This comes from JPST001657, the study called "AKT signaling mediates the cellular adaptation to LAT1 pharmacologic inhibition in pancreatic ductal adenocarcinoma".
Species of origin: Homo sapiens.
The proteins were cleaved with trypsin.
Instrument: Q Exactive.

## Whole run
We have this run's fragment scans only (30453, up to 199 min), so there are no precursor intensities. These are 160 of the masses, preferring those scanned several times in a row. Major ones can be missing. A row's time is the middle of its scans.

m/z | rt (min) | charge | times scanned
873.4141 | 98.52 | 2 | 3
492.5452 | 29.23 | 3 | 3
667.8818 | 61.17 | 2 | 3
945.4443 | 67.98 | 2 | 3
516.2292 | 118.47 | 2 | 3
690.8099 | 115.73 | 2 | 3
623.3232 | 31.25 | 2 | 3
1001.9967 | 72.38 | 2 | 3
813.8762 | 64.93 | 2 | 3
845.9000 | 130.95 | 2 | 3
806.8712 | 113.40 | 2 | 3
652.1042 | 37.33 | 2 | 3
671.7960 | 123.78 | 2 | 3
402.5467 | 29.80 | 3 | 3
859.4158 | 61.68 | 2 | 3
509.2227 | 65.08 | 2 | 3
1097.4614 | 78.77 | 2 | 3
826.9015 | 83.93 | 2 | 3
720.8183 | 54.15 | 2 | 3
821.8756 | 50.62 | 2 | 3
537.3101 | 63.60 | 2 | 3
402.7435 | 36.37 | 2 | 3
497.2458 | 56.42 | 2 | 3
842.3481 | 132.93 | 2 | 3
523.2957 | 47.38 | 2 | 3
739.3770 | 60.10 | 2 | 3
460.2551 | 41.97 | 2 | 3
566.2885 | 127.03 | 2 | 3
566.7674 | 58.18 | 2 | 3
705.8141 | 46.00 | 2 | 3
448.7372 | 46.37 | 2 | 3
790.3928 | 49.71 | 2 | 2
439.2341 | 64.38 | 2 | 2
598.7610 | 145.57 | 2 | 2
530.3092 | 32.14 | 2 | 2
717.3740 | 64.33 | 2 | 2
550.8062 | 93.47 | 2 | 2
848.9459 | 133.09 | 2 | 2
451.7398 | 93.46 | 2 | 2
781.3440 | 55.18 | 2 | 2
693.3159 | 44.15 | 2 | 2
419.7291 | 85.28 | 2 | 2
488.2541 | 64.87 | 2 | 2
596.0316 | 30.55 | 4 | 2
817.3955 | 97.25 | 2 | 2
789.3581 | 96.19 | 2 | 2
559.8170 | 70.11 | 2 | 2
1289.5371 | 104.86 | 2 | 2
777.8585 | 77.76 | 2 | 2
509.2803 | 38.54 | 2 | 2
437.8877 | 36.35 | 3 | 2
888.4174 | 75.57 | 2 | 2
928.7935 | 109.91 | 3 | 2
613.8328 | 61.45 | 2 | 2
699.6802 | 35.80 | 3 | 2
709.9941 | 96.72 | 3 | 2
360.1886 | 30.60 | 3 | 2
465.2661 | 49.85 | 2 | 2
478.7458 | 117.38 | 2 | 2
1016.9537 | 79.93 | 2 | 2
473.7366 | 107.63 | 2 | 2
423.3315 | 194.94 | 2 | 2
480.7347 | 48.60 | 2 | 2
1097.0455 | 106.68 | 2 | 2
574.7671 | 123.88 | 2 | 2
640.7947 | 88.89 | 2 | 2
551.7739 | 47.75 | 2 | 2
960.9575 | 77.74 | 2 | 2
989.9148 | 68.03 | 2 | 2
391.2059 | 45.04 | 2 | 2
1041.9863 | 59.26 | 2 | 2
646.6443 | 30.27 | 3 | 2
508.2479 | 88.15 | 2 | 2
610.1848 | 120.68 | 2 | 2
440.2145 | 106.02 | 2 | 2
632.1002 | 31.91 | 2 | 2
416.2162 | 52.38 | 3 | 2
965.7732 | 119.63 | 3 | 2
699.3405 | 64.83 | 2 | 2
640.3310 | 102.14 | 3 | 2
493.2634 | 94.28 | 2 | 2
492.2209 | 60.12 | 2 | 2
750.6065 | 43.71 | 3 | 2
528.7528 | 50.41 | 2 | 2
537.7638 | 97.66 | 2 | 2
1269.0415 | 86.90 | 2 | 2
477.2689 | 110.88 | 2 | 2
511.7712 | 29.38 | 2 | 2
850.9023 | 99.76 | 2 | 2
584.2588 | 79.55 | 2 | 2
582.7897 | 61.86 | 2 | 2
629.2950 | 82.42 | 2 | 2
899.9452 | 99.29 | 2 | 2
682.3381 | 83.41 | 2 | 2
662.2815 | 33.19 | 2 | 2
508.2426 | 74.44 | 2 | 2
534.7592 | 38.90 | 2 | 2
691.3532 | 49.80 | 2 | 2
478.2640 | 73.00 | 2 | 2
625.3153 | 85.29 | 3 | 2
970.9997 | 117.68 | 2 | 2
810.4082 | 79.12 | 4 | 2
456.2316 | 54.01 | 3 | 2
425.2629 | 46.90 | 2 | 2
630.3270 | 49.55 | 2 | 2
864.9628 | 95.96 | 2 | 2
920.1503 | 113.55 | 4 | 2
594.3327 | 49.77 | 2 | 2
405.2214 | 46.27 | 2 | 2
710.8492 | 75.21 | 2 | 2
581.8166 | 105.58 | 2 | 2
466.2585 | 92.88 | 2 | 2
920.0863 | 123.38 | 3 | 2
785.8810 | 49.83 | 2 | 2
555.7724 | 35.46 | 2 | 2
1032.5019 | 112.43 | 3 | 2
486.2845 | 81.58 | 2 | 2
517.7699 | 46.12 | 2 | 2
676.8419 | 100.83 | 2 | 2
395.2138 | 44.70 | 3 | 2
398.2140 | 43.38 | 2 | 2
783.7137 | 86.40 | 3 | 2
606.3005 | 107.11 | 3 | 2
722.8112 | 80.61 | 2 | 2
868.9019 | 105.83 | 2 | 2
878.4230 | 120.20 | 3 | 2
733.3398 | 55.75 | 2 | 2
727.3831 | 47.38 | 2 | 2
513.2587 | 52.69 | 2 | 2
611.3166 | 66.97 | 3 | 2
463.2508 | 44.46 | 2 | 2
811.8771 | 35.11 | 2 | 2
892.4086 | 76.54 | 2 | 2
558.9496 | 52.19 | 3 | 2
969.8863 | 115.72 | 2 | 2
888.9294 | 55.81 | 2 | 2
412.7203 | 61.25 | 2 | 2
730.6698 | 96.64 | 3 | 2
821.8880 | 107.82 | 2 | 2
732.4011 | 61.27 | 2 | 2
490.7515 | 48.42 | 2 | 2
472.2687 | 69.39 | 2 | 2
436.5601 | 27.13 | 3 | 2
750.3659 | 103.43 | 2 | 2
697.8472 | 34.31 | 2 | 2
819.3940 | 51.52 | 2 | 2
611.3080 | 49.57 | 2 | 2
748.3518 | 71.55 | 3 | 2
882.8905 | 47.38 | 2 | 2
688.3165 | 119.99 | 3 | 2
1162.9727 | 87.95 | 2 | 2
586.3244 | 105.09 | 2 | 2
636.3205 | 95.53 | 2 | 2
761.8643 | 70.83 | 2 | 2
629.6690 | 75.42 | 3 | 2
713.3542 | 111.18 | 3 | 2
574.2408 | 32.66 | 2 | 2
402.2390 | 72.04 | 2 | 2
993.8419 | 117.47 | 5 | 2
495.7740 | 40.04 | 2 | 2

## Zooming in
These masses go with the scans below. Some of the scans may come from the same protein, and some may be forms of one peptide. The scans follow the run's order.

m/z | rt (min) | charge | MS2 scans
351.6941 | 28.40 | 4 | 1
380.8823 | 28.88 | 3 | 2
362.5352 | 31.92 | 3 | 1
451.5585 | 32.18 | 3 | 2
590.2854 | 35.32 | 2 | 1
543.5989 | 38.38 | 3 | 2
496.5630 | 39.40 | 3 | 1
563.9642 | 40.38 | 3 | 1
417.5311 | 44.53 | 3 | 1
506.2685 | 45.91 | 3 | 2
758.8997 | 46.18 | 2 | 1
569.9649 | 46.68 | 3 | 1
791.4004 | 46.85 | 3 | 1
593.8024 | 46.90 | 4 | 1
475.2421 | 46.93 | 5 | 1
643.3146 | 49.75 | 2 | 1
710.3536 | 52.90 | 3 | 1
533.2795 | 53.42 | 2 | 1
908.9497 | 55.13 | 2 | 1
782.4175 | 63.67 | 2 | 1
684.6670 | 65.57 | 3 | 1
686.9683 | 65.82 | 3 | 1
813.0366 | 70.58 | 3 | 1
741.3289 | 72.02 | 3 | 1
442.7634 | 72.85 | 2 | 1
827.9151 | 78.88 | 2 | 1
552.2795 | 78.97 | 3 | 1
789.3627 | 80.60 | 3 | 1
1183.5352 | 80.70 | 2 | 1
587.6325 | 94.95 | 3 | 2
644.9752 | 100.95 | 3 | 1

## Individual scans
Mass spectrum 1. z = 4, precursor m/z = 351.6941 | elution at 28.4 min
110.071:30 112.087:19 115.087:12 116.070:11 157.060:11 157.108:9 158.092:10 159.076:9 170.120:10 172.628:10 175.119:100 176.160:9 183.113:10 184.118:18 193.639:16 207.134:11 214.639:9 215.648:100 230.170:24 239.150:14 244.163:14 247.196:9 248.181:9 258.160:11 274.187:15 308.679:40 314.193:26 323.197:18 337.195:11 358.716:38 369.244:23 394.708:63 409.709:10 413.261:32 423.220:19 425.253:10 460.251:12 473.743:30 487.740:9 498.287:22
Proposed peptides: {"(+229.16)-REASDGEVRR": "99%"}
Interpreted peaks:
110.071 30 unknown
112.087 19 Imm-R-17
115.087 12 unknown
116.070 11 unknown
157.060 11 unknown
157.108 9 y1-18
158.092 10 y1-17
159.076 9 internal AS
170.120 10 unknown
172.628 10 unknown
175.119 100 y1
176.160 9 unknown
183.113 10 unknown
184.118 18 unknown
193.639 16 b1(2+)
207.134 11 y3-17(2+)
214.639 9 unknown
215.648 100 y3(2+)
230.170 24 cleaved tag
239.150 14 unknown
244.163 14 unknown
247.196 9 unknown
248.181 9 unknown
258.160 11 b2(2+)
274.187 15 unknown
308.679 40 y5(2+)
314.193 26 y2-17
323.197 18 unknown
337.195 11 b4(2+)
358.716 38 unknown
369.244 23 unknown
394.708 63 b5(2+)
409.709 10 y7(2+)
413.261 32 y3-17
423.220 19 b6(2+)
425.253 10 unknown
460.251 12 unknown
473.743 30 unknown
487.740 9 b7(2+)
498.287 22 b2-17

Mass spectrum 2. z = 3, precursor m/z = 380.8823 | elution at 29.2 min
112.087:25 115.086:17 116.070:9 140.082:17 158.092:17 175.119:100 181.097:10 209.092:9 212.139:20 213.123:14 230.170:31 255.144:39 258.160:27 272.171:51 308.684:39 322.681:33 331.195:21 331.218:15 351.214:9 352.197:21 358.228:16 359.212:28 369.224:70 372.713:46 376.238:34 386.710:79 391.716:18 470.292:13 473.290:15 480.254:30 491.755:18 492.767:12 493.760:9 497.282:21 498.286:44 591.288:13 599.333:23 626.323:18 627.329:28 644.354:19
Proposed peptides: {"(+229.16)-EREQPPR": "99%"}
Interpreted peaks:
112.087 25 Imm-R-17
115.086 17 unknown
116.070 9 unknown
140.082 17 unknown
158.092 17 y1-17
175.119 100 y1
181.097 10 unknown
209.092 9 unknown
212.139 20 unknown
213.123 14 unknown
230.170 31 cleaved tag
255.144 39 y2-17
258.160 27 b2(2+)
272.171 51 y2
308.684 39 unknown
322.681 33 b3(2+)
331.195 21 unknown
331.218 15 a1
351.214 9 y3-18
352.197 21 y3-17
358.228 16 unknown
359.212 28 b1
369.224 70 y3
372.713 46 unknown
376.238 34 unknown
386.710 79 b4(2+)
391.716 18 y6(2+)
470.292 13 unknown
473.290 15 unknown
480.254 30 y4-17
491.755 18 unknown
492.767 12 unknown
493.760 9 unknown
497.282 21 y4
498.286 44 b2-17
591.288 13 unknown
599.333 23 unknown
626.323 18 y5
627.329 28 b3-17
644.354 19 b3

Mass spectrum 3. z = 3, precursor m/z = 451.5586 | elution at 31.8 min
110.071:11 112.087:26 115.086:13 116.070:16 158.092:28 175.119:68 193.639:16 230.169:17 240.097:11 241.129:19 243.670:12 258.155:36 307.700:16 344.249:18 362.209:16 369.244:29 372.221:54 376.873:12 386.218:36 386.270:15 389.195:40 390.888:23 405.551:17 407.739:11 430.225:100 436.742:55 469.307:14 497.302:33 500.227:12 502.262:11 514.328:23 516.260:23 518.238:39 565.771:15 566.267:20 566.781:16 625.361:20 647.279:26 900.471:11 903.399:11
Proposed peptides: {"(+229.16)-RQQEEMM(+15.99)R": "70%", "(+229.16)-RQQEEM(+15.99)MR": "25%"}
The peaks do not settle the modification site.
Interpreted peaks (first sequence):
110.071 11 unknown
112.087 26 Imm-R-17
115.086 13 unknown
116.070 16 unknown
158.092 28 y1-17
175.119 68 y1
193.639 16 b1(2+)
230.169 17 cleaved tag
240.097 11 unknown
241.129 19 unknown
243.670 12 unknown
258.155 36 y2-64
307.700 16 unknown
344.249 18 unknown
362.209 16 unknown
369.244 29 unknown
372.221 54 unknown
376.873 12 unknown
386.218 36 b4(2+)
386.270 15 b1
389.195 40 y3-64
390.888 23 unknown
405.551 17 unknown
407.739 11 unknown
430.225 100 precursor-64(3+)
436.742 55 unknown
469.307 14 unknown
497.302 33 b2-17
500.227 12 unknown
502.262 11 unknown
514.328 23 b2
516.260 23 b6(2+)
518.238 39 y4-64
565.771 15 unknown
566.267 20 unknown
566.781 16 unknown
625.361 20 b3-17
647.279 26 y5-64
900.471 11 b5
903.399 11 y7-64

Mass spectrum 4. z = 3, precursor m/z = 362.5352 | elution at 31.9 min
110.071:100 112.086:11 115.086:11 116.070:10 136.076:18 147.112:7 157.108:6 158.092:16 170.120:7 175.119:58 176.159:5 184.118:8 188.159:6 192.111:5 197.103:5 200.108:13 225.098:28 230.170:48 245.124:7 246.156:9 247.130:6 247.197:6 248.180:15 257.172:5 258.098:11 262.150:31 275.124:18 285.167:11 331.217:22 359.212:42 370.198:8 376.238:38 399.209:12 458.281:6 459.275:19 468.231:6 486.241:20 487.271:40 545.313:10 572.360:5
Proposed peptides: {"(+229.16)-EQLSHSR": "99%"}
Interpreted peaks:
110.071 100 Imm-H
112.086 11 Imm-R-17
115.086 11 unknown
116.070 10 unknown
136.076 18 unknown
147.112 7 unknown
157.108 6 y1-18
158.092 16 y1-17
170.120 7 unknown
175.119 58 y1
176.159 5 unknown
184.118 8 unknown
188.159 6 unknown
192.111 5 unknown
197.103 5 internal SH-28
200.108 13 y3(2+)
225.098 28 internal SH
230.170 48 cleaved tag
245.124 7 y2-17
246.156 9 unknown
247.130 6 unknown
247.197 6 unknown
248.180 15 unknown
257.172 5 unknown
258.098 11 unknown
262.150 31 y2
275.124 18 unknown
285.167 11 unknown
331.217 22 a1
359.212 42 b1
370.198 8 unknown
376.238 38 unknown
399.209 12 y3
458.281 6 unknown
459.275 19 a2
468.231 6 y4-18
486.241 20 y4
487.271 40 b2
545.313 10 unknown
572.360 5 a3

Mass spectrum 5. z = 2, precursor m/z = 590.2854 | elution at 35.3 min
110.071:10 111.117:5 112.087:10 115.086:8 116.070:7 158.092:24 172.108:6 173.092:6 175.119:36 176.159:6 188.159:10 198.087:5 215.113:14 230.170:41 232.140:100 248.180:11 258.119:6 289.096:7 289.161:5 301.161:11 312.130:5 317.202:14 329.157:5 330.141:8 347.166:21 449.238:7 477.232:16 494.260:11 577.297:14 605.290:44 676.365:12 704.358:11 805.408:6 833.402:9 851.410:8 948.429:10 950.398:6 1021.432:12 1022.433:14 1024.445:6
Proposed peptides: {"(+229.16)-SC(+57.02)QVEN(+0.98)GR": "99%"}
Interpreted peaks:
110.071 10 unknown
111.117 5 unknown
112.087 10 Imm-R-17
115.086 8 unknown
116.070 7 unknown
158.092 24 y1-17
172.108 6 unknown
173.092 6 unknown
175.119 36 y1
176.159 6 unknown
188.159 10 unknown
198.087 5 unknown
215.113 14 y2-17
230.170 41 cleaved tag
232.140 100 y2
248.180 11 unknown
258.119 6 unknown
289.096 7 internal C(+57.02)Q
289.161 5 unknown
301.161 11 unknown
312.130 5 unknown
317.202 14 b1
329.157 5 y3-18
330.141 8 y3-17
347.166 21 y3
449.238 7 a2
477.232 16 b2
494.260 11 unknown
577.297 14 a3
605.290 44 b3
676.365 12 a4
704.358 11 b4
805.408 6 a5
833.402 9 b5
851.410 8 unknown
948.429 10 b6
950.398 6 unknown
1021.432 12 unknown
1022.433 14 unknown
1024.445 6 unknown

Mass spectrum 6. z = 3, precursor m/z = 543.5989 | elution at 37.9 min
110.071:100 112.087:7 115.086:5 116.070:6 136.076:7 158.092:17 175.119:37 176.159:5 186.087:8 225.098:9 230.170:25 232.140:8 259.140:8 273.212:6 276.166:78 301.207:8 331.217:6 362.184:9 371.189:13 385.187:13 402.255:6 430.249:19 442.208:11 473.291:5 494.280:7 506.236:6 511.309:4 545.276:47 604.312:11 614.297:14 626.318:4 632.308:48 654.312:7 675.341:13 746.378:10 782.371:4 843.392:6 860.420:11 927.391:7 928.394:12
Proposed peptides: {"(+229.16)-AEN(+0.98)SHNAGQVDTR": "99%"}
Interpreted peaks:
110.071 100 Imm-H
112.087 7 Imm-R-17
115.086 5 unknown
116.070 6 unknown
136.076 7 unknown
158.092 17 y1-17
175.119 37 y1
176.159 5 unknown
186.087 8 internal NA
225.098 9 internal SH
230.170 25 cleaved tag
232.140 8 unknown
259.140 8 y2-17
273.212 6 a1
276.166 78 y2
301.207 8 b1
331.217 6 unknown
362.184 9 unknown
371.189 13 unknown
385.187 13 b5(2+)
402.255 6 a2
430.249 19 b2
442.208 11 b6(2+)
473.291 5 unknown
494.280 7 unknown
506.236 6 b8(2+)
511.309 4 unknown
545.276 47 b3
604.312 11 a4
614.297 14 b4-18
626.318 4 unknown
632.308 48 b4
654.312 7 unknown
675.341 13 y6
746.378 10 y7
782.371 4 unknown
843.392 6 y8-17
860.420 11 y8
927.391 7 unknown
928.394 12 unknown

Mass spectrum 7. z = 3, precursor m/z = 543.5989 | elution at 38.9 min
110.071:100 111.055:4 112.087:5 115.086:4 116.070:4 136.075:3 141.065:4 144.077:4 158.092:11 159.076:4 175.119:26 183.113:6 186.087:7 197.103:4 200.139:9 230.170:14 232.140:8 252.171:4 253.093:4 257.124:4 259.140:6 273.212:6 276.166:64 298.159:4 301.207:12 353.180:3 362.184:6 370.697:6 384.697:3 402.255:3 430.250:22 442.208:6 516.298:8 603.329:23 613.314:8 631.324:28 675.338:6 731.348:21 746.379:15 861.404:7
The same precursor as scan 6. A modification may sit on another residue here, which would move the fragments between the two sites. Shared peaks include scan 6's b1, b2, b6(2+), y1, y2, y6 and y7.
Proposed peptides: {"(+229.16)-AENSHN(+0.98)AGQVDTR": "99%"}
Interpreted peaks:
110.071 100 Imm-H
111.055 4 unknown
112.087 5 Imm-R-17
115.086 4 unknown
116.070 4 unknown
136.075 3 unknown
141.065 4 unknown
144.077 4 unknown
158.092 11 y1-17
159.076 4 unknown
175.119 26 y1
183.113 6 unknown
186.087 7 internal GQ
197.103 4 unknown
200.139 9 unknown
230.170 14 cleaved tag
232.140 8 unknown
252.171 4 unknown
253.093 4 internal HN(+0.98)
257.124 4 internal AGQ
259.140 6 y2-17
273.212 6 a1
276.166 64 y2
298.159 4 unknown
301.207 12 b1
353.180 3 unknown
362.184 6 unknown
370.697 6 unknown
384.697 3 b5(2+)
402.255 3 a2
430.250 22 b2
442.208 6 b6(2+)
516.298 8 a3
603.329 23 a4
613.314 8 b4-18
631.324 28 b4
675.338 6 y6
731.348 21 unknown
746.379 15 y7
861.404 7 y8

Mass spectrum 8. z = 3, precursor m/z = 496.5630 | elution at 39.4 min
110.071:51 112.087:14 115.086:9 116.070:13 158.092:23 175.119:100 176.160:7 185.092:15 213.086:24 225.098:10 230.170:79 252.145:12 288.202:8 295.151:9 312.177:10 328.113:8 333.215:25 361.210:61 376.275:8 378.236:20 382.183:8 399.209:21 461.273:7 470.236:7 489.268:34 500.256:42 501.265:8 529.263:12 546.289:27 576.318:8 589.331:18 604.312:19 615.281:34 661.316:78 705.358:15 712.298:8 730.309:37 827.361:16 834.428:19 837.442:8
Proposed peptides: {"(+229.16)-MQGDPDDTSHR": "99%"}
Interpreted peaks:
110.071 51 Imm-H
112.087 14 Imm-R-17
115.086 9 unknown
116.070 13 unknown
158.092 23 y1-17
175.119 100 y1
176.160 7 unknown
185.092 15 internal DP-28
213.086 24 internal DP
225.098 10 internal SH
230.170 79 cleaved tag
252.145 12 unknown
288.202 8 unknown
295.151 9 y2-17
312.177 10 y2
328.113 8 internal DPD
333.215 25 a1
361.210 61 b1
376.275 8 unknown
378.236 20 unknown
382.183 8 y3-17
399.209 21 y3
461.273 7 a2
470.236 7 unknown
489.268 34 b2
500.256 42 y4
501.265 8 unknown
529.263 12 b3-17
546.289 27 b3
576.318 8 unknown
589.331 18 unknown
604.312 19 unknown
615.281 34 y5
661.316 78 b4
705.358 15 unknown
712.298 8 y6-18
730.309 37 y6
827.361 16 y7
834.428 19 unknown
837.442 8 unknown

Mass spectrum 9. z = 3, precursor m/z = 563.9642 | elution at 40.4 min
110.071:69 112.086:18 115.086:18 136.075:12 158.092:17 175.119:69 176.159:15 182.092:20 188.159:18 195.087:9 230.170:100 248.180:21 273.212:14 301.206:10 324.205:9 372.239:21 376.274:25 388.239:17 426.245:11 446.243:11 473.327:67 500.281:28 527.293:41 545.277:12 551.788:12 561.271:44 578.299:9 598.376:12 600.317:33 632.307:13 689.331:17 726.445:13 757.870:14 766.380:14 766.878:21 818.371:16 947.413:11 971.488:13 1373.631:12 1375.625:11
Proposed peptides: {"(+229.16)-SEDQEEGGRPK(+229.16)": "99%"}
Interpreted peaks:
110.071 69 unknown
112.086 18 Imm-R-17
115.086 18 unknown
136.075 12 unknown
158.092 17 unknown
175.119 69 unknown
176.159 15 unknown
182.092 20 unknown
188.159 18 unknown
195.087 9 unknown
230.170 100 cleaved tag
248.180 21 unknown
273.212 14 unknown
301.206 10 unknown
324.205 9 unknown
372.239 21 y5(2+)
376.274 25 y1
388.239 17 unknown
426.245 11 unknown
446.243 11 b2
473.327 67 y2
500.281 28 unknown
527.293 41 unknown
545.277 12 unknown
551.788 12 unknown
561.271 44 b3
578.299 9 unknown
598.376 12 unknown
600.317 33 unknown
632.307 13 unknown
689.331 17 b4
726.445 13 y5-17
757.870 14 unknown
766.380 14 unknown
766.878 21 unknown
818.371 16 b5
947.413 11 b6
971.488 13 unknown
1373.631 12 unknown
1375.625 11 unknown

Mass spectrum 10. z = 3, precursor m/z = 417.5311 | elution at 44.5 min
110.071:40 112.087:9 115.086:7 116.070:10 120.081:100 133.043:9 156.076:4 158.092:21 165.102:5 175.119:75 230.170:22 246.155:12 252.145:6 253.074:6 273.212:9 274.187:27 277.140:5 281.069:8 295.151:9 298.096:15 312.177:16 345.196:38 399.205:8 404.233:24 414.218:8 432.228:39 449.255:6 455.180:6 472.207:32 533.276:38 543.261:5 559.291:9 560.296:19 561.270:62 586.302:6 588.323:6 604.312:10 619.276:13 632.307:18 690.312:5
Proposed peptides: {"(+229.16)-DSEAFC(+57.02)HR": "99%"}
Interpreted peaks:
110.071 40 Imm-H
112.087 9 Imm-R-17
115.086 7 unknown
116.070 10 unknown
120.081 100 Imm-F
133.043 9 Imm-C(cam)
156.076 4 unknown
158.092 21 y1-17
165.102 5 unknown
175.119 75 y1
230.170 22 cleaved tag
246.155 12 unknown
252.145 6 unknown
253.074 6 unknown
273.212 9 unknown
274.187 27 unknown
277.140 5 unknown
281.069 8 unknown
295.151 9 y2-17
298.096 15 internal C(+57.02)H
312.177 16 y2
345.196 38 b1
399.205 8 unknown
404.233 24 a2
414.218 8 b2-18
432.228 39 b2
449.255 6 unknown
455.180 6 y3-17
472.207 32 y3
533.276 38 a3
543.261 5 b3-18
559.291 9 unknown
560.296 19 unknown
561.270 62 b3
586.302 6 unknown
588.323 6 unknown
604.312 10 a4
619.276 13 y4
632.307 18 b4
690.312 5 y5

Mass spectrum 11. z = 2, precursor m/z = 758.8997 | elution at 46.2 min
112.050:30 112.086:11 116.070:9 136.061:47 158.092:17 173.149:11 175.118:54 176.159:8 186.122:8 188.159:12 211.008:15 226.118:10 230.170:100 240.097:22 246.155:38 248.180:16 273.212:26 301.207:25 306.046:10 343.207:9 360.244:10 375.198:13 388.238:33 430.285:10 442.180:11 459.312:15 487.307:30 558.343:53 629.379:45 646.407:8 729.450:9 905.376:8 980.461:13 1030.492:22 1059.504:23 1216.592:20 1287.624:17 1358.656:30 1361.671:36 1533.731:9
Proposed peptides: {"(+229.16)-ASVAAQQQEEAR": "99%"}
Interpreted peaks:
112.050 30 unknown
112.086 11 Imm-R-17
116.070 9 unknown
136.061 47 unknown
158.092 17 y1-17
173.149 11 unknown
175.118 54 y1
176.159 8 unknown
186.122 8 unknown
188.159 12 unknown
211.008 15 unknown
226.118 10 unknown
230.170 100 cleaved tag
240.097 22 unknown
246.155 38 y2
248.180 16 unknown
273.212 26 a1
301.207 25 b1
306.046 10 unknown
343.207 9 unknown
360.244 10 a2
375.198 13 y3
388.238 33 b2
430.285 10 unknown
442.180 11 unknown
459.312 15 a3
487.307 30 b3
558.343 53 b4
629.379 45 b5
646.407 8 unknown
729.450 9 unknown
905.376 8 unknown
980.461 13 unknown
1030.492 22 y9
1059.504 23 unknown
1216.592 20 y11
1287.624 17 unknown
1358.656 30 unknown
1361.671 36 unknown
1533.731 9 unknown

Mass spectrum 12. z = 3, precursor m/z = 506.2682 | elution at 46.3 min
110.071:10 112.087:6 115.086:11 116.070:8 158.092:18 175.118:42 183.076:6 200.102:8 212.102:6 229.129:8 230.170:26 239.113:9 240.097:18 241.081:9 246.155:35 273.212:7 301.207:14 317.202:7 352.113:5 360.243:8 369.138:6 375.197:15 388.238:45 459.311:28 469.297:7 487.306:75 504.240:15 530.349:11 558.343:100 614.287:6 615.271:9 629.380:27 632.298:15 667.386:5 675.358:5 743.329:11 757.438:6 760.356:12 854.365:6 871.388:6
The same neutral mass as scan 11, in a different charge state and at about the same time. Shared peaks include that scan's b1, b2, b3, b4, b5, y1, y2 and y3.
Proposed peptides: {"(+229.16)-ASVAAQQQEEAR": "99%"}
Interpreted peaks:
110.071 10 unknown
112.087 6 Imm-R-17
115.086 11 unknown
116.070 8 unknown
158.092 18 y1-17
175.118 42 y1
183.076 6 unknown
200.102 8 internal AQ
212.102 6 unknown
229.129 8 y2-17
230.170 26 cleaved tag
239.113 9 unknown
240.097 18 unknown
241.081 9 unknown
246.155 35 y2
273.212 7 a1
301.207 14 b1
317.202 7 unknown
352.113 5 unknown
360.243 8 a2
369.138 6 unknown
375.197 15 y3
388.238 45 b2
459.311 28 a3
469.297 7 b3-18
487.306 75 b3
504.240 15 y4
530.349 11 a4
558.343 100 b4
614.287 6 y5-18
615.271 9 y5-17
629.380 27 b5
632.298 15 y5
667.386 5 unknown
675.358 5 unknown
743.329 11 y6-17
757.438 6 b6
760.356 12 y6
854.365 6 unknown
871.388 6 y7-17

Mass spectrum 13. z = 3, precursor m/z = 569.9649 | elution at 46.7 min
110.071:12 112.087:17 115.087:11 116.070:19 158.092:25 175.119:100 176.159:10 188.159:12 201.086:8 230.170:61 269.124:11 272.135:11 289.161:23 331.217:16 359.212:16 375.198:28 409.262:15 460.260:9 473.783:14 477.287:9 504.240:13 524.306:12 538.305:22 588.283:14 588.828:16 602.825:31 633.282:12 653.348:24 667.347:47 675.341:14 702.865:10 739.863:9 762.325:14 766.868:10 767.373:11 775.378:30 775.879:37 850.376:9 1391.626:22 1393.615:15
Proposed peptides: {"(+229.16)-ETK(+229.16)EEEEAER": "99%"}
Interpreted peaks:
110.071 12 unknown
112.087 17 Imm-R-17
115.087 11 unknown
116.070 19 unknown
158.092 25 y1-17
175.119 100 y1
176.159 10 unknown
188.159 12 unknown
201.086 8 internal EA
230.170 61 cleaved tag
269.124 11 unknown
272.135 11 unknown
289.161 23 unknown
331.217 16 a1
359.212 16 b1
375.198 28 y3
409.262 15 b3(2+)
460.260 9 b2
473.783 14 b4(2+)
477.287 9 unknown
504.240 13 y4
524.306 12 unknown
538.305 22 b5(2+)
588.283 14 unknown
588.828 16 unknown
602.825 31 b6(2+)
633.282 12 y5
653.348 24 unknown
667.347 47 b7(2+)
675.341 14 y9(2+)
702.865 10 b8(2+)
739.863 9 unknown
762.325 14 y6
766.868 10 unknown
767.373 11 unknown
775.378 30 unknown
775.879 37 unknown
850.376 9 unknown
1391.626 22 unknown
1393.615 15 unknown

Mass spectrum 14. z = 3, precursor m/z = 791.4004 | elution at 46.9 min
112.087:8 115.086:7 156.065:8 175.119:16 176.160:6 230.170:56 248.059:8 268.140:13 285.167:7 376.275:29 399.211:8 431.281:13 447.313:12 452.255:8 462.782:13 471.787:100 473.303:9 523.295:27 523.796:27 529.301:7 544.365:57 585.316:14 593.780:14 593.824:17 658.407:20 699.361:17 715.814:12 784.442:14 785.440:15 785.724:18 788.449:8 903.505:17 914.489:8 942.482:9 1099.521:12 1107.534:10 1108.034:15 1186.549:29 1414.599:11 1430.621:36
Proposed peptides: {"(+229.16)-SRENPEEDEDQRNPAK(+229.16)": "99%"}
Interpreted peaks:
112.087 8 Imm-R-17
115.086 7 unknown
156.065 8 unknown
175.119 16 unknown
176.160 6 unknown
230.170 56 cleaved tag
248.059 8 unknown
268.140 13 unknown
285.167 7 internal QR
376.275 29 y1
399.211 8 internal QRN
431.281 13 unknown
447.313 12 y2
452.255 8 unknown
462.782 13 unknown
471.787 100 y6(2+)
473.303 9 b2
523.295 27 unknown
523.796 27 unknown
529.301 7 y7(2+)
544.365 57 y3
585.316 14 b3-17
593.780 14 b8(2+)
593.824 17 y8(2+)
658.407 20 y4
699.361 17 b4-17
715.814 12 b10(2+)
784.442 14 unknown
785.440 15 unknown
785.724 18 precursor-17(3+)
788.449 8 unknown
903.505 17 unknown
914.489 8 a6
942.482 9 b6
1099.521 12 unknown
1107.534 10 unknown
1108.034 15 unknown
1186.549 29 b8
1414.599 11 unknown
1430.621 36 b10

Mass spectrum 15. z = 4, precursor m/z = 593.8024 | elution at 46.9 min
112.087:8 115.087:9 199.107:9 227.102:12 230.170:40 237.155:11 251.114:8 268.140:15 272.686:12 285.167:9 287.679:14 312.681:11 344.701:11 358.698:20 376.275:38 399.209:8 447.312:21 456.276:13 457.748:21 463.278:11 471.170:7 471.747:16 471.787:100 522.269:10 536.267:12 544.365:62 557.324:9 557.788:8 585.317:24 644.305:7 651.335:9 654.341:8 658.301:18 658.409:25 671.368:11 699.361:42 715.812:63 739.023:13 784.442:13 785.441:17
Same neutral mass as scan 14, at another charge and at about the same time. Recurring here: that scan's b10(2+), y1, y2, y3, y4 and y6(2+).
Proposed peptides: {"(+229.16)-SRENPEEDEDQRNPAK(+229.16)": "99%"}
Interpreted peaks:
112.087 8 Imm-R-17
115.087 9 unknown
199.107 9 internal PE-28
227.102 12 internal PE
230.170 40 cleaved tag
237.155 11 b2(2+)
251.114 8 unknown
268.140 15 unknown
272.686 12 y3(2+)
285.167 9 internal QR
287.679 14 unknown
312.681 11 unknown
344.701 11 unknown
358.698 20 b4(2+)
376.275 38 y1
399.209 8 internal QRN
447.312 21 y2
456.276 13 b2-17
457.748 21 unknown
463.278 11 y6-17(2+)
471.170 7 internal PEED
471.747 16 b6(2+)
471.787 100 y6(2+)
522.269 10 unknown
536.267 12 b7(2+)
544.365 62 y3
557.324 9 unknown
557.788 8 unknown
585.317 24 b3-17
644.305 7 unknown
651.335 9 y9(2+)
654.341 8 unknown
658.301 18 b9(2+)
658.409 25 y4
671.368 11 unknown
699.361 42 b4-17
715.812 63 b10(2+)
739.023 13 unknown
784.442 13 unknown
785.441 17 unknown

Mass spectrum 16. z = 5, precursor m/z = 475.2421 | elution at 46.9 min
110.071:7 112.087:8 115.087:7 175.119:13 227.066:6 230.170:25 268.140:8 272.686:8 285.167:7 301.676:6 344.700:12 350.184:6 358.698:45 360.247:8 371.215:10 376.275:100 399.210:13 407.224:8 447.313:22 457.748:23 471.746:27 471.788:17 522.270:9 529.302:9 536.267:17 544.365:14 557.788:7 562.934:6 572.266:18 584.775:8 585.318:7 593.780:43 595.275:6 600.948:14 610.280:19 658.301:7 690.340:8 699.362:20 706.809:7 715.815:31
Same neutral mass as scan 14, in a different charge state and at about the same time. The peaks in common include that scan's b8(2+), b10(2+), y1, y2, y3, y6(2+) and y7(2+).
Proposed peptides: {"(+229.16)-SRENPEEDEDQRNPAK(+229.16)": "99%"}
Interpreted peaks:
110.071 7 unknown
112.087 8 Imm-R-17
115.087 7 unknown
175.119 13 unknown
227.066 6 unknown
230.170 25 cleaved tag
268.140 8 unknown
272.686 8 y3(2+)
285.167 7 internal QR
301.676 6 b3(2+)
344.700 12 unknown
350.184 6 b4-17(2+)
358.698 45 b4(2+)
360.247 8 unknown
371.215 10 unknown
376.275 100 y1
399.210 13 internal QRN
407.224 8 b5(2+)
447.313 22 y2
457.748 23 unknown
471.746 27 b6(2+)
471.788 17 y6(2+)
522.270 9 unknown
529.302 9 y7(2+)
536.267 17 b7(2+)
544.365 14 y3
557.788 7 unknown
562.934 6 unknown
572.266 18 b12(3+)
584.775 8 b8-18(2+)
585.318 7 b3-17
593.780 43 b8(2+)
595.275 6 unknown
600.948 14 unknown
610.280 19 b13(3+)
658.301 7 b9(2+)
690.340 8 unknown
699.362 20 b4-17
706.809 7 b10-18(2+)
715.815 31 b10(2+)

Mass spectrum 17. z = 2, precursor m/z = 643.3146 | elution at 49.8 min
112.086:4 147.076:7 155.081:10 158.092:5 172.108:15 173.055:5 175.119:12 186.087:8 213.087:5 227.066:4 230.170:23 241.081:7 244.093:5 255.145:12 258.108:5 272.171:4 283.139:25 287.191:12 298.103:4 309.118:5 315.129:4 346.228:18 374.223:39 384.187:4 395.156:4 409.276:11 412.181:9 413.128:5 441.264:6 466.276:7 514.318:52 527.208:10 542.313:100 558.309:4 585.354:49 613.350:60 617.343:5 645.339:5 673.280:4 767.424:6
Proposed peptides: {"(+229.16)-GSPAAPGQEDGA": "99%"}
Interpreted peaks:
112.086 4 unknown
147.076 7 y2
155.081 10 internal PG
158.092 5 internal GQ-28
172.108 15 unknown
173.055 5 internal DG
175.119 12 unknown
186.087 8 internal GQ
213.087 5 unknown
227.066 4 unknown
230.170 23 cleaved tag
241.081 7 unknown
244.093 5 y3-18
255.145 12 unknown
258.108 5 internal QE
272.171 4 unknown
283.139 25 internal PGQ
287.191 12 b1
298.103 4 unknown
309.118 5 unknown
315.129 4 internal GQE
346.228 18 a2
374.223 39 b2
384.187 4 unknown
395.156 4 unknown
409.276 11 unknown
412.181 9 internal PGQE
413.128 5 unknown
441.264 6 unknown
466.276 7 unknown
514.318 52 a4
527.208 10 internal PGQED
542.313 100 b4
558.309 4 unknown
585.354 49 a5
613.350 60 b5
617.343 5 unknown
645.339 5 unknown
673.280 4 y7
767.424 6 b7

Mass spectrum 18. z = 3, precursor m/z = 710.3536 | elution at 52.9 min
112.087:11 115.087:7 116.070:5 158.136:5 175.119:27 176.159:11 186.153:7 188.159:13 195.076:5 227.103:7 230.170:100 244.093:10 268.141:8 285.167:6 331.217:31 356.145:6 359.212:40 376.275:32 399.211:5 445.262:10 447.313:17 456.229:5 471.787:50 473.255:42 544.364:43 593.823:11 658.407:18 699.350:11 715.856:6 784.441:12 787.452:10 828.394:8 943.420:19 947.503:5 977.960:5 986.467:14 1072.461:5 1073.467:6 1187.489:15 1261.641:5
Relative to scan 16, the neutral mass is about 243.14 Da lighter. Recurring here: scan 16's y1, y2, y3 and y6(2+).
Proposed peptides: {"(+229.16)-ENPEEDEDQRNPAK(+229.16)": "99%"}
Interpreted peaks:
112.087 11 Imm-R-17
115.087 7 unknown
116.070 5 unknown
158.136 5 unknown
175.119 27 unknown
176.159 11 unknown
186.153 7 unknown
188.159 13 unknown
195.076 5 unknown
227.103 7 internal PE
230.170 100 cleaved tag
244.093 10 internal DQ
268.141 8 unknown
285.167 6 internal QR
331.217 31 a1
356.145 6 internal PEE
359.212 40 b1
376.275 32 y1
399.211 5 internal QRN
445.262 10 a2
447.313 17 y2
456.229 5 b2-17
471.787 50 y6(2+)
473.255 42 b2
544.364 43 y3
593.823 11 y8(2+)
658.407 18 y4
699.350 11 b4
715.856 6 y10(2+)
784.441 12 unknown
787.452 10 unknown
828.394 8 b5
943.420 19 b6
947.503 5 unknown
977.960 5 unknown
986.467 14 unknown
1072.461 5 b7
1073.467 6 b7 M+1
1187.489 15 b8
1261.641 5 unknown

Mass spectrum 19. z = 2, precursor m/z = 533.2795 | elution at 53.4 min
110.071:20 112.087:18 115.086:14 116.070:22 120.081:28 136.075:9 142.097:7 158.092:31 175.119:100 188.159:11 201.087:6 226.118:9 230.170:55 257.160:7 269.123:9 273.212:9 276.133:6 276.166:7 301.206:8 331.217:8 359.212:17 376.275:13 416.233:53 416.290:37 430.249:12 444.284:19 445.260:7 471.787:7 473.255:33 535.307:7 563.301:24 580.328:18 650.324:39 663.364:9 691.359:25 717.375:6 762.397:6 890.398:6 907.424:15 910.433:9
Proposed peptides: {"(+229.16)-ADFQAER": "99%"}
Interpreted peaks:
110.071 20 unknown
112.087 18 Imm-R-17
115.086 14 unknown
116.070 22 unknown
120.081 28 Imm-F
136.075 9 unknown
142.097 7 unknown
158.092 31 y1-17
175.119 100 y1
188.159 11 unknown
201.087 6 internal AE
226.118 9 unknown
230.170 55 cleaved tag
257.160 7 unknown
269.123 9 unknown
273.212 9 a1
276.133 6 internal FQ
276.166 7 unknown
301.206 8 b1
331.217 8 unknown
359.212 17 unknown
376.275 13 unknown
416.233 53 b2
416.290 37 unknown
430.249 12 unknown
444.284 19 unknown
445.260 7 unknown
471.787 7 unknown
473.255 33 unknown
535.307 7 a3
563.301 24 b3
580.328 18 unknown
650.324 39 y5
663.364 9 a4
691.359 25 b4
717.375 6 unknown
762.397 6 b5
890.398 6 unknown
907.424 15 unknown
910.433 9 unknown

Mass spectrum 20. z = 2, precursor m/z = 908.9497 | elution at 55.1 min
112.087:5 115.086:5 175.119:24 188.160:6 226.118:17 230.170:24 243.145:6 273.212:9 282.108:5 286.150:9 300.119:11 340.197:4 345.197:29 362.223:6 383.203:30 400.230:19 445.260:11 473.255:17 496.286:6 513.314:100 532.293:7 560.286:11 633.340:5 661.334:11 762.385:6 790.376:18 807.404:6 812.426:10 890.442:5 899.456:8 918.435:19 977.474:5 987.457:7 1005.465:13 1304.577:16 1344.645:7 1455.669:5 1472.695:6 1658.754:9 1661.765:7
Proposed peptides: {"(+229.16)-DQSTEQSPSDLPQR": "99%"}
Interpreted peaks:
112.087 5 Imm-R-17
115.086 5 unknown
175.119 24 y1
188.160 6 unknown
226.118 17 internal PQ
230.170 24 cleaved tag
243.145 6 unknown
273.212 9 unknown
282.108 5 internal PSD-18
286.150 9 y2-17
300.119 11 internal PSD
340.197 4 unknown
345.197 29 b1
362.223 6 unknown
383.203 30 y3-17
400.230 19 y3
445.260 11 a2
473.255 17 b2
496.286 6 y4-17
513.314 100 y4
532.293 7 a3
560.286 11 b3
633.340 5 a4
661.334 11 b4
762.385 6 a5
790.376 18 b5
807.404 6 unknown
812.426 10 y7
890.442 5 a6
899.456 8 y8
918.435 19 b6
977.474 5 a7
987.457 7 b7-18
1005.465 13 b7
1304.577 16 b10
1344.645 7 y12
1455.669 5 y13-17
1472.695 6 y13
1658.754 9 unknown
1661.765 7 unknown

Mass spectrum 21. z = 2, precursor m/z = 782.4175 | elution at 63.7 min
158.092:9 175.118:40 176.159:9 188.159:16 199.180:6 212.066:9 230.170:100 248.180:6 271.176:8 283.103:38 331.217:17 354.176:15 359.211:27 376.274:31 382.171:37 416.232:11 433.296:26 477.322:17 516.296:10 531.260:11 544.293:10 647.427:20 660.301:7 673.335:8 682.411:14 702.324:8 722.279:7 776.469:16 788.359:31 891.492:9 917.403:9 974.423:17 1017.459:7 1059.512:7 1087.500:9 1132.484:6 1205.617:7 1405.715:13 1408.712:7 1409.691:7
Proposed peptides: {"(+229.16)-EGQEDQ(+0.98)GLTK(+229.16)": "99%"}
Interpreted peaks:
158.092 9 unknown
175.118 40 unknown
176.159 9 unknown
188.159 16 unknown
199.180 6 unknown
212.066 9 unknown
230.170 100 cleaved tag
248.180 6 unknown
271.176 8 unknown
283.103 38 unknown
331.217 17 a1
354.176 15 unknown
359.211 27 b1
376.274 31 y1
382.171 37 unknown
416.232 11 b2
433.296 26 unknown
477.322 17 y2
516.296 10 a3
531.260 11 unknown
544.293 10 b3
647.427 20 y4
660.301 7 unknown
673.335 8 b4
682.411 14 unknown
702.324 8 unknown
722.279 7 unknown
776.469 16 y5
788.359 31 b5
891.492 9 y6
917.403 9 b6
974.423 17 b7
1017.459 7 unknown
1059.512 7 a8
1087.500 9 b8
1132.484 6 unknown
1205.617 7 y9
1405.715 13 unknown
1408.712 7 unknown
1409.691 7 unknown

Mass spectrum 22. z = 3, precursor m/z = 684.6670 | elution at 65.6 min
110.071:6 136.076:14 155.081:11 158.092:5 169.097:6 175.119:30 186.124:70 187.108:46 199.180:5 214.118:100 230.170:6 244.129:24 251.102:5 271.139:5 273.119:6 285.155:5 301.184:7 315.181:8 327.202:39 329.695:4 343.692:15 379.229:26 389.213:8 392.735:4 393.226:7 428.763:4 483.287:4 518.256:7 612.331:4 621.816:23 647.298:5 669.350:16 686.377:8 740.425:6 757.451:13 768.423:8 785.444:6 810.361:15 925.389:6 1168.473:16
Proposed peptides: {"(+229.16)-RNEGVVGGEDYEEVDR": "99%"}
Interpreted peaks:
110.071 6 unknown
136.076 14 Imm-Y
155.081 11 unknown
158.092 5 y1-17
169.097 6 unknown
175.119 30 y1
186.124 70 unknown
187.108 46 unknown
199.180 5 unknown
214.118 100 internal VGG
230.170 6 cleaved tag
244.129 24 unknown
251.102 5 unknown
271.139 5 unknown
273.119 6 y2-17
285.155 5 unknown
301.184 7 unknown
315.181 8 b3(2+)
327.202 39 unknown
329.695 4 unknown
343.692 15 b4(2+)
379.229 26 unknown
389.213 8 y3
392.735 4 unknown
393.226 7 b5(2+)
428.763 4 unknown
483.287 4 b2-17
518.256 7 y4
612.331 4 b3-17
621.816 23 b10(2+)
647.298 5 y5
669.350 16 b4-17
686.377 8 b4
740.425 6 unknown
757.451 13 a5
768.423 8 b5-17
785.444 6 b5
810.361 15 y6
925.389 6 y7
1168.473 16 y10

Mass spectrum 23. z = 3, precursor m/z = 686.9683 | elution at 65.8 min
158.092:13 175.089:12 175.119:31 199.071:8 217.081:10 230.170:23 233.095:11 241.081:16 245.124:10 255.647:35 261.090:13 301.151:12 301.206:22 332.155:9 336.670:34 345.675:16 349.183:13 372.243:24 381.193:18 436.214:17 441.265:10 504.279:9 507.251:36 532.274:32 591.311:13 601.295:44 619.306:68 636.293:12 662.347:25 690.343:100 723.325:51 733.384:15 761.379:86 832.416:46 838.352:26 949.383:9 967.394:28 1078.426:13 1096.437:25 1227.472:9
Proposed peptides: {"(+229.16)-AAC(+57.02)SAAAMEEDSEASSSR": "99%"}
Interpreted peaks:
158.092 13 y1-17
175.089 12 unknown
175.119 31 y1
199.071 8 internal SE-18
217.081 10 internal SE
230.170 23 cleaved tag
233.095 11 internal ME-28
241.081 16 unknown
245.124 10 y2-17
255.647 35 unknown
261.090 13 internal ME
301.151 12 internal SAAA
301.206 22 b1
332.155 9 y3-17
336.670 34 unknown
345.675 16 unknown
349.183 13 y3
372.243 24 b2
381.193 18 unknown
436.214 17 y4
441.265 10 unknown
504.279 9 a3
507.251 36 y5
532.274 32 b3
591.311 13 a4
601.295 44 b4-18
619.306 68 b4
636.293 12 y6
662.347 25 a5
690.343 100 b5
723.325 51 y7
733.384 15 a6
761.379 86 b6
832.416 46 b7
838.352 26 y8
949.383 9 y9-18
967.394 28 y9
1078.426 13 y10-18
1096.437 25 y10
1227.472 9 y11

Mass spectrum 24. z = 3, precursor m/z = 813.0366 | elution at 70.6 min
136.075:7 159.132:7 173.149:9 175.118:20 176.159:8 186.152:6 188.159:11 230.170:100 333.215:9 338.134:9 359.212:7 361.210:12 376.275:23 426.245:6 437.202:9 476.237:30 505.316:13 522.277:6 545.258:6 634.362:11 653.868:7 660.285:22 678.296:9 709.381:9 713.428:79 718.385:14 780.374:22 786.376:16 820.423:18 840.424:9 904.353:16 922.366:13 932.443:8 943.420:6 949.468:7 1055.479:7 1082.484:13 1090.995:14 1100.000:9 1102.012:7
Proposed peptides: {"(+229.16)-MDS(+79.97)DEDEK(+229.16)EGEEEK(+229.16)": "99%"}
Interpreted peaks:
136.075 7 unknown
159.132 7 unknown
173.149 9 unknown
175.118 20 unknown
176.159 8 unknown
186.152 6 unknown
188.159 11 unknown
230.170 100 cleaved tag
333.215 9 a1
338.134 9 unknown
359.212 7 unknown
361.210 12 b1
376.275 23 y1
426.245 6 unknown
437.202 9 unknown
476.237 30 b2
505.316 13 y2
522.277 6 unknown
545.258 6 b3-98
634.362 11 y3
653.868 7 y7(2+)
660.285 22 b4-98
678.296 9 unknown
709.381 9 y8-18(2+)
713.428 79 unknown
718.385 14 y8(2+)
780.374 22 precursor-98(3+)
786.376 16 unknown
820.423 18 y5
840.424 9 y10(2+)
904.353 16 b6-98
922.366 13 unknown
932.443 8 y6-17
943.420 6 unknown
949.468 7 y6
1055.479 7 unknown
1082.484 13 unknown
1090.995 14 unknown
1100.000 9 unknown
1102.012 7 unknown

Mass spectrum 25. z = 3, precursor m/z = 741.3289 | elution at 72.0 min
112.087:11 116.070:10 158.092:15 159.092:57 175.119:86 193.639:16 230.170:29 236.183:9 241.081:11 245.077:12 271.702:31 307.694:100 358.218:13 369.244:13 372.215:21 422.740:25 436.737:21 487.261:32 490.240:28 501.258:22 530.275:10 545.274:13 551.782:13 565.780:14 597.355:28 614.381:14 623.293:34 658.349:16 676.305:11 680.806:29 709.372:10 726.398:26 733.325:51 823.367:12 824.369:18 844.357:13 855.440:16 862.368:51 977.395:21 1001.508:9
Proposed peptides: {"(+229.16)-RLDEEEEDN(+0.98)EGGEWER": "99%"}
Interpreted peaks:
112.087 11 Imm-R-17
116.070 10 unknown
158.092 15 y1-17
159.092 57 Imm-W
175.119 86 y1
193.639 16 b1(2+)
230.170 29 cleaved tag
236.183 9 unknown
241.081 11 unknown
245.077 12 internal DE
271.702 31 unknown
307.694 100 b3(2+)
358.218 13 unknown
369.244 13 unknown
372.215 21 b4(2+)
422.740 25 unknown
436.737 21 b5(2+)
487.261 32 unknown
490.240 28 y3
501.258 22 b6(2+)
530.275 10 unknown
545.274 13 unknown
551.782 13 unknown
565.780 14 b7(2+)
597.355 28 b3-17
614.381 14 b3
623.293 34 b8(2+)
658.349 16 unknown
676.305 11 y5
680.806 29 b9(2+)
709.372 10 unknown
726.398 26 b4-17
733.325 51 y6
823.367 12 unknown
824.369 18 unknown
844.357 13 y7-18
855.440 16 b5-17
862.368 51 y7
977.395 21 y8
1001.508 9 b6

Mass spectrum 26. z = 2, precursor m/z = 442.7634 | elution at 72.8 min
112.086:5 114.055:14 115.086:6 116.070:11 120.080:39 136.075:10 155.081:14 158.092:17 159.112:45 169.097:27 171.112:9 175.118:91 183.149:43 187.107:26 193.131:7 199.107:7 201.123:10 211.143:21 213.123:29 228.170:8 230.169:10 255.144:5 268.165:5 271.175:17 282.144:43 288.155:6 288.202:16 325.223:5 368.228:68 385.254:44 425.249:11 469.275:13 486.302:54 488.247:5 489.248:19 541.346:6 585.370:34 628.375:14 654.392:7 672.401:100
Proposed peptides: {"(+42.01)-AVSVTPIR": "99%"}
Interpreted peaks:
112.086 5 Imm-R-17
114.055 14 b1
115.086 6 unknown
116.070 11 unknown
120.080 39 unknown
136.075 10 unknown
155.081 14 unknown
158.092 17 y1-17
159.112 45 internal VS-28
169.097 27 internal VS-18
171.112 9 internal TP-28
175.118 91 y1
183.149 43 internal PI-28
187.107 26 internal VS
193.131 7 unknown
199.107 7 internal TP
201.123 10 internal VT
211.143 21 internal PI
213.123 29 b2
228.170 8 unknown
230.169 10 unknown
255.144 5 unknown
268.165 5 unknown
271.175 17 y2-17
282.144 43 b3-18
288.155 6 internal SVT
288.202 16 y2
325.223 5 unknown
368.228 68 y3-17
385.254 44 y3
425.249 11 unknown
469.275 13 y4-17
486.302 54 y4
488.247 5 unknown
489.248 19 unknown
541.346 6 unknown
585.370 34 y5
628.375 14 unknown
654.392 7 y6-18
672.401 100 y6

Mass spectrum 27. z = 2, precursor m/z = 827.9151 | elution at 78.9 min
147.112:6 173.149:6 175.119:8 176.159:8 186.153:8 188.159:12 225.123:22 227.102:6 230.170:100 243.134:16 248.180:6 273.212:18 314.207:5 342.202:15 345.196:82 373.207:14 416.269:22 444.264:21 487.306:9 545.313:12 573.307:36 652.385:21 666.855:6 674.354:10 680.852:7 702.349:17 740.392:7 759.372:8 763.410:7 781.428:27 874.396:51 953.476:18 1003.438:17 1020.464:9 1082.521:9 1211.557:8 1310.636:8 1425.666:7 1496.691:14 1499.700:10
Proposed peptides: {"(+229.16)-DVEEGDEK(+229.16)FE": "99%"}
Interpreted peaks:
147.112 6 unknown
173.149 6 unknown
175.119 8 unknown
176.159 8 unknown
186.153 8 unknown
188.159 12 unknown
225.123 22 unknown
227.102 6 unknown
230.170 100 cleaved tag
243.134 16 unknown
248.180 6 unknown
273.212 18 unknown
314.207 5 unknown
342.202 15 unknown
345.196 82 b1
373.207 14 unknown
416.269 22 a2
444.264 21 b2
487.306 9 internal EK(+229.16)
545.313 12 a3
573.307 36 b3
652.385 21 y3
666.855 6 unknown
674.354 10 a4
680.852 7 b8(2+)
702.349 17 b4
740.392 7 unknown
759.372 8 b5
763.410 7 y4-18
781.428 27 y4
874.396 51 b6
953.476 18 y6
1003.438 17 b7
1020.464 9 unknown
1082.521 9 y7
1211.557 8 y8
1310.636 8 y9
1425.666 7 unknown
1496.691 14 unknown
1499.700 10 unknown

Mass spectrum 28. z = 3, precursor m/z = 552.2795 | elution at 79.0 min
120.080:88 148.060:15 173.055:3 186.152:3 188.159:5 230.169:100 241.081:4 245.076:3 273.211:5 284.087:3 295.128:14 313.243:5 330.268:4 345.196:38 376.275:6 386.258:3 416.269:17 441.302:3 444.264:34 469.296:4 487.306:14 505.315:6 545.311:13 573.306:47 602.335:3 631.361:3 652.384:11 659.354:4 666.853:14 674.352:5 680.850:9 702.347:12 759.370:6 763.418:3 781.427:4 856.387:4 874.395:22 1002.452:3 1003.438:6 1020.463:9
Same neutral mass as scan 27, at another charge and at about the same time. Recurring here: that scan's b3, b4, b5, b6, b7, b8(2+), y3 and y4.
Proposed peptides: {"(+229.16)-DVEEGDEK(+229.16)FE": "99%"}
Interpreted peaks:
120.080 88 Imm-F
148.060 15 y1
173.055 3 internal GD
186.152 3 unknown
188.159 5 unknown
230.169 100 cleaved tag
241.081 4 unknown
245.076 3 internal DE
273.211 5 unknown
284.087 3 unknown
295.128 14 y2
313.243 5 unknown
330.268 4 unknown
345.196 38 b1
376.275 6 unknown
386.258 3 unknown
416.269 17 a2
441.302 3 unknown
444.264 34 b2
469.296 4 internal EK(+229.16)-18
487.306 14 internal EK(+229.16)
505.315 6 unknown
545.311 13 a3
573.306 47 b3
602.335 3 internal DEK(+229.16)
631.361 3 unknown
652.384 11 y3
659.354 4 internal GDEK(+229.16)
666.853 14 unknown
674.352 5 a4
680.850 9 b8(2+)
702.347 12 b4
759.370 6 b5
763.418 3 y4-18
781.427 4 y4
856.387 4 b6-18
874.395 22 b6
1002.452 3 unknown
1003.438 6 b7
1020.463 9 unknown

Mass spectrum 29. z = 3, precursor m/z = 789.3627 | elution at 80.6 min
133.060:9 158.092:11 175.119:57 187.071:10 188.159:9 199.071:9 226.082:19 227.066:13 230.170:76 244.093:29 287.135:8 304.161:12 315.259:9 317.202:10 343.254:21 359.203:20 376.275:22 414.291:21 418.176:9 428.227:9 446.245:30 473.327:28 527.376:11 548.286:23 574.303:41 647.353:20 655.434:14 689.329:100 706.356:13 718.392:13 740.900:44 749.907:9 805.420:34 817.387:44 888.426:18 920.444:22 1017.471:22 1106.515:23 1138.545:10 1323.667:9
Proposed peptides: {"(+229.16)-SEQDQAENEGEDSAVLMER": "99%"}
Interpreted peaks:
133.060 9 unknown
158.092 11 y1-17
175.119 57 y1
187.071 10 internal EG
188.159 9 unknown
199.071 9 unknown
226.082 19 unknown
227.066 13 unknown
230.170 76 cleaved tag
244.093 29 internal QD
287.135 8 y2-17
304.161 12 y2
315.259 9 unknown
317.202 10 b1
343.254 21 unknown
359.203 20 unknown
376.275 22 unknown
414.291 21 unknown
418.176 9 y3-17
428.227 9 unknown
446.245 30 b2
473.327 28 unknown
527.376 11 unknown
548.286 23 y4
574.303 41 b3
647.353 20 y5
655.434 14 unknown
689.329 100 b4
706.356 13 unknown
718.392 13 y6
740.900 44 unknown
749.907 9 unknown
805.420 34 y7
817.387 44 b5
888.426 18 b6
920.444 22 y8
1017.471 22 b7
1106.515 23 y10
1138.545 10 unknown
1323.667 9 unknown

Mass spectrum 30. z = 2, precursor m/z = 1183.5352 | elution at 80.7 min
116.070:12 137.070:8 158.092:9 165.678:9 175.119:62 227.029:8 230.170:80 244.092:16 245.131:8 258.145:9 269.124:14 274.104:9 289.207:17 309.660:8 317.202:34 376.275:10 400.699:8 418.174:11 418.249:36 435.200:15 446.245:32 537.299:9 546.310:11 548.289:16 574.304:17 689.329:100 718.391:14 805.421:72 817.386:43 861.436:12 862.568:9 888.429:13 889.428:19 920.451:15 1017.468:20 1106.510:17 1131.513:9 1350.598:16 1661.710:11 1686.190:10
Same neutral mass as scan 29, at another charge and at about the same time. The peaks in common include that scan's b6, b7, y1, y4, y6, y7, y8 and y10.
Proposed peptides: {"(+229.16)-SEQDQAENEGEDSAVLMER": "99%"}
Interpreted peaks:
116.070 12 unknown
137.070 8 unknown
158.092 9 y1-17
165.678 9 unknown
175.119 62 y1
227.029 8 unknown
230.170 80 cleaved tag
244.092 16 internal QD
245.131 8 internal LM
258.145 9 internal SAV
269.124 14 unknown
274.104 9 internal DSA
289.207 17 a1
309.660 8 unknown
317.202 34 b1
376.275 10 unknown
400.699 8 unknown
418.174 11 y3-17
418.249 36 a2
435.200 15 y3
446.245 32 b2
537.299 9 unknown
546.310 11 a3
548.289 16 y4
574.304 17 b3
689.329 100 b4
718.391 14 y6
805.421 72 y7
817.386 43 b5
861.436 12 unknown
862.568 9 unknown
888.429 13 b6
889.428 19 unknown
920.451 15 y8
1017.468 20 b7
1106.510 17 y10
1131.513 9 b8
1350.598 16 unknown
1661.710 11 unknown
1686.190 10 unknown

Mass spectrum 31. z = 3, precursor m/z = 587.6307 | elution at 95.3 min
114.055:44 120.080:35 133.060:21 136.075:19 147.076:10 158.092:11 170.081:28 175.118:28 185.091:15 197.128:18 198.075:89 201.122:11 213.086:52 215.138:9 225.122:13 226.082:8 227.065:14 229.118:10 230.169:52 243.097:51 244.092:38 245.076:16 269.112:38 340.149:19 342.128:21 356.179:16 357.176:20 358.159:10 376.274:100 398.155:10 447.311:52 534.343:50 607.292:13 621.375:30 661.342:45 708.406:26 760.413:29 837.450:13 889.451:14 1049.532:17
Proposed peptides: {"(+42.01)-AELDQLPDESSSAK(+229.16)": "99%"}
Interpreted peaks:
114.055 44 b1
120.080 35 unknown
133.060 21 unknown
136.075 19 unknown
147.076 10 unknown
158.092 11 unknown
170.081 28 unknown
175.118 28 unknown
185.091 15 unknown
197.128 18 unknown
198.075 89 unknown
201.122 11 unknown
213.086 52 unknown
215.138 9 unknown
225.122 13 unknown
226.082 8 unknown
227.065 14 unknown
229.118 10 unknown
230.169 52 cleaved tag
243.097 51 b2
244.092 38 unknown
245.076 16 unknown
269.112 38 unknown
340.149 19 internal ELD-18
342.128 21 internal PDE
356.179 16 b3
357.176 20 internal LDQ
358.159 10 internal ELD
376.274 100 y1
398.155 10 unknown
447.311 52 y2
534.343 50 y3
607.292 13 unknown
621.375 30 y4
661.342 45 unknown
708.406 26 y5
760.413 29 unknown
837.450 13 y6
889.451 14 unknown
1049.532 17 y8

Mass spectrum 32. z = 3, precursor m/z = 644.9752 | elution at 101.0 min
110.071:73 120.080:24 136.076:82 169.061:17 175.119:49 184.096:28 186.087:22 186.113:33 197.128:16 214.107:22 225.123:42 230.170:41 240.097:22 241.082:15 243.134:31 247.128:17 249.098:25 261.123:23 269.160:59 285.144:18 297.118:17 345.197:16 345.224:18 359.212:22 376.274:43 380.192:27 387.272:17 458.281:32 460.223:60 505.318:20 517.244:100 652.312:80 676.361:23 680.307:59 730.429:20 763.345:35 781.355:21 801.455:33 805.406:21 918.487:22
Proposed peptides: {"(+229.16)-DDGYTEQGQEALQHL": "90%"}
Interpreted peaks:
110.071 73 Imm-H
120.080 24 unknown
136.076 82 Imm-Y
169.061 17 unknown
175.119 49 unknown
184.096 28 unknown
186.087 22 unknown
186.113 33 unknown
197.128 16 unknown
214.107 22 unknown
225.123 42 unknown
230.170 41 cleaved tag
240.097 22 unknown
241.082 15 unknown
243.134 31 unknown
247.128 17 unknown
249.098 25 unknown
261.123 23 unknown
269.160 59 y2
285.144 18 unknown
297.118 17 unknown
345.197 16 b1
345.224 18 unknown
359.212 22 unknown
376.274 43 unknown
380.192 27 y3-17
387.272 17 unknown
458.281 32 unknown
460.223 60 b2
505.318 20 unknown
517.244 100 b3
652.312 80 a4
676.361 23 unknown
680.307 59 b4
730.429 20 unknown
763.345 35 b5-18
781.355 21 b5
801.455 33 unknown
805.406 21 unknown
918.487 22 unknown

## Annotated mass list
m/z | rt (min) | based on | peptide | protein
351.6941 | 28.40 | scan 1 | (+229.16)-REASDGEVRR | DNAJC9
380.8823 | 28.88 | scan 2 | (+229.16)-EREQPPR | NONO (or a close relative)
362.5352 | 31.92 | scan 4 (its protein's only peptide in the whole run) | (+229.16)-EQLSHSR | CCDC51 (rests on one peptide)
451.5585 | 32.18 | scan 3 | (+229.16)-RQQEEMM(+15.99)R (site uncertain) | NONO
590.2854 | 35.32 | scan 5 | (+229.16)-SC(+57.02)QVEN(+0.98)GR | MBNL1 (or a close relative)
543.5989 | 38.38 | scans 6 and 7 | (+229.16)-AENSHN(+0.98)AGQVDTR | ANKHD1
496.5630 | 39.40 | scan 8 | (+229.16)-MQGDPDDTSHR | ZNF598
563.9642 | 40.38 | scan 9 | (+229.16)-SEDQEEGGRPK(+229.16) | ZNF598
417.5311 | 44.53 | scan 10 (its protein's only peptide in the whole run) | (+229.16)-DSEAFC(+57.02)HR | CRTAP (rests on one peptide)
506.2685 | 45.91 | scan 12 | (+229.16)-ASVAAQQQEEAR | ZNF598
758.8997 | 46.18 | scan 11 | (+229.16)-ASVAAQQQEEAR | ZNF598
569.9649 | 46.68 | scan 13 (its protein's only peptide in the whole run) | (+229.16)-ETK(+229.16)EEEEAER | UBR5 (rests on one peptide)
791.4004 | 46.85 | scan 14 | (+229.16)-SRENPEEDEDQRNPAK(+229.16) | SOAT1
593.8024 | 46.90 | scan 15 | (+229.16)-SRENPEEDEDQRNPAK(+229.16) | SOAT1
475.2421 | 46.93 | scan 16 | (+229.16)-SRENPEEDEDQRNPAK(+229.16) | SOAT1
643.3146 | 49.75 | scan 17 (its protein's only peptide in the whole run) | (+229.16)-GSPAAPGQEDGA | AXL (rests on one peptide)
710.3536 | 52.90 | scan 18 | (+229.16)-ENPEEDEDQRNPAK(+229.16) | SOAT1
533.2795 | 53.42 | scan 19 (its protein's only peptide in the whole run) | (+229.16)-ADFQAER | IKBKG (rests on one peptide)
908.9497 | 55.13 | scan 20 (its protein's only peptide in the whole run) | (+229.16)-DQSTEQSPSDLPQR | VCPIP1 (rests on one peptide)
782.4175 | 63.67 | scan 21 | (+229.16)-EGQEDQ(+0.98)GLTK(+229.16) | PTBP1 (or a close relative)
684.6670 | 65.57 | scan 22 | (+229.16)-RNEGVVGGEDYEEVDR | ZNF598
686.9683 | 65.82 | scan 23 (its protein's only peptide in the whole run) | (+229.16)-AAC(+57.02)SAAAMEEDSEASSSR | UBE3A (rests on one peptide)
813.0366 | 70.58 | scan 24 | (+229.16)-MDS(+79.97)DEDEK(+229.16)EGEEEK(+229.16) | IWS1
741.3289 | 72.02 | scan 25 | (+229.16)-RLDEEEEDN(+0.98)EGGEWER | EIF3C
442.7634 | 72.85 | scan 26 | (+42.01)-AVSVTPIR | MBNL1
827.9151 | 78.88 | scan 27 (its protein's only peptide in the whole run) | (+229.16)-DVEEGDEK(+229.16)FE | SBDS (rests on one peptide)
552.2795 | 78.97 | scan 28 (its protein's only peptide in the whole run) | (+229.16)-DVEEGDEK(+229.16)FE | SBDS (rests on one peptide)
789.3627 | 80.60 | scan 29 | (+229.16)-SEQDQAENEGEDSAVLMER | EIF3C (or a close relative)
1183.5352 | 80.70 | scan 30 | (+229.16)-SEQDQAENEGEDSAVLMER | EIF3C (or a close relative)
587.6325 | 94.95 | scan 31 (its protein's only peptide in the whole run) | (+42.01)-AELDQLPDESSSAK(+229.16) | LIN9 (rests on one peptide)
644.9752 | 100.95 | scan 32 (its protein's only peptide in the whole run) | (+229.16)-DDGYTEQGQEALQHL | RILPL1 (rests on one peptide)

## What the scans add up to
- Scans 2 and 3: 2 peptides of Non-POU domain-containing octamer-binding protein (NONO, Q15233). These scans cover residues 250-256 and 357-364 of its 471 residues. 1 of the peptides could also come from a close relative.
- Scans 5 and 26: 2 peptides of Muscleblind-like protein 1 (MBNL1, Q9NR56). These scans cover residues 2-9 and 42-49 of its 388 residues. 1 of the peptides could also come from a close relative.
- Scans 8, 9, 11, 12 and 22: 4 peptides of E3 ubiquitin-protein ligase ZNF598 (ZNF598, Q86UK7). These scans cover residues 174-184, 296-311, 351-362 and 364-374 of its 904 residues.
- Scans 14, 15, 16 and 18: 2 peptides of Sterol O-acyltransferase 1 (SOAT1, P35610). These scans cover residues 16-31 of its 550 residues.
- Scans 25, 29 and 30: 2 peptides of Eukaryotic translation initiation factor 3 subunit C (EIF3C, Q99613). These scans cover residues 288-303 and 532-550 of its 913 residues. 1 of the peptides could also come from a close relative.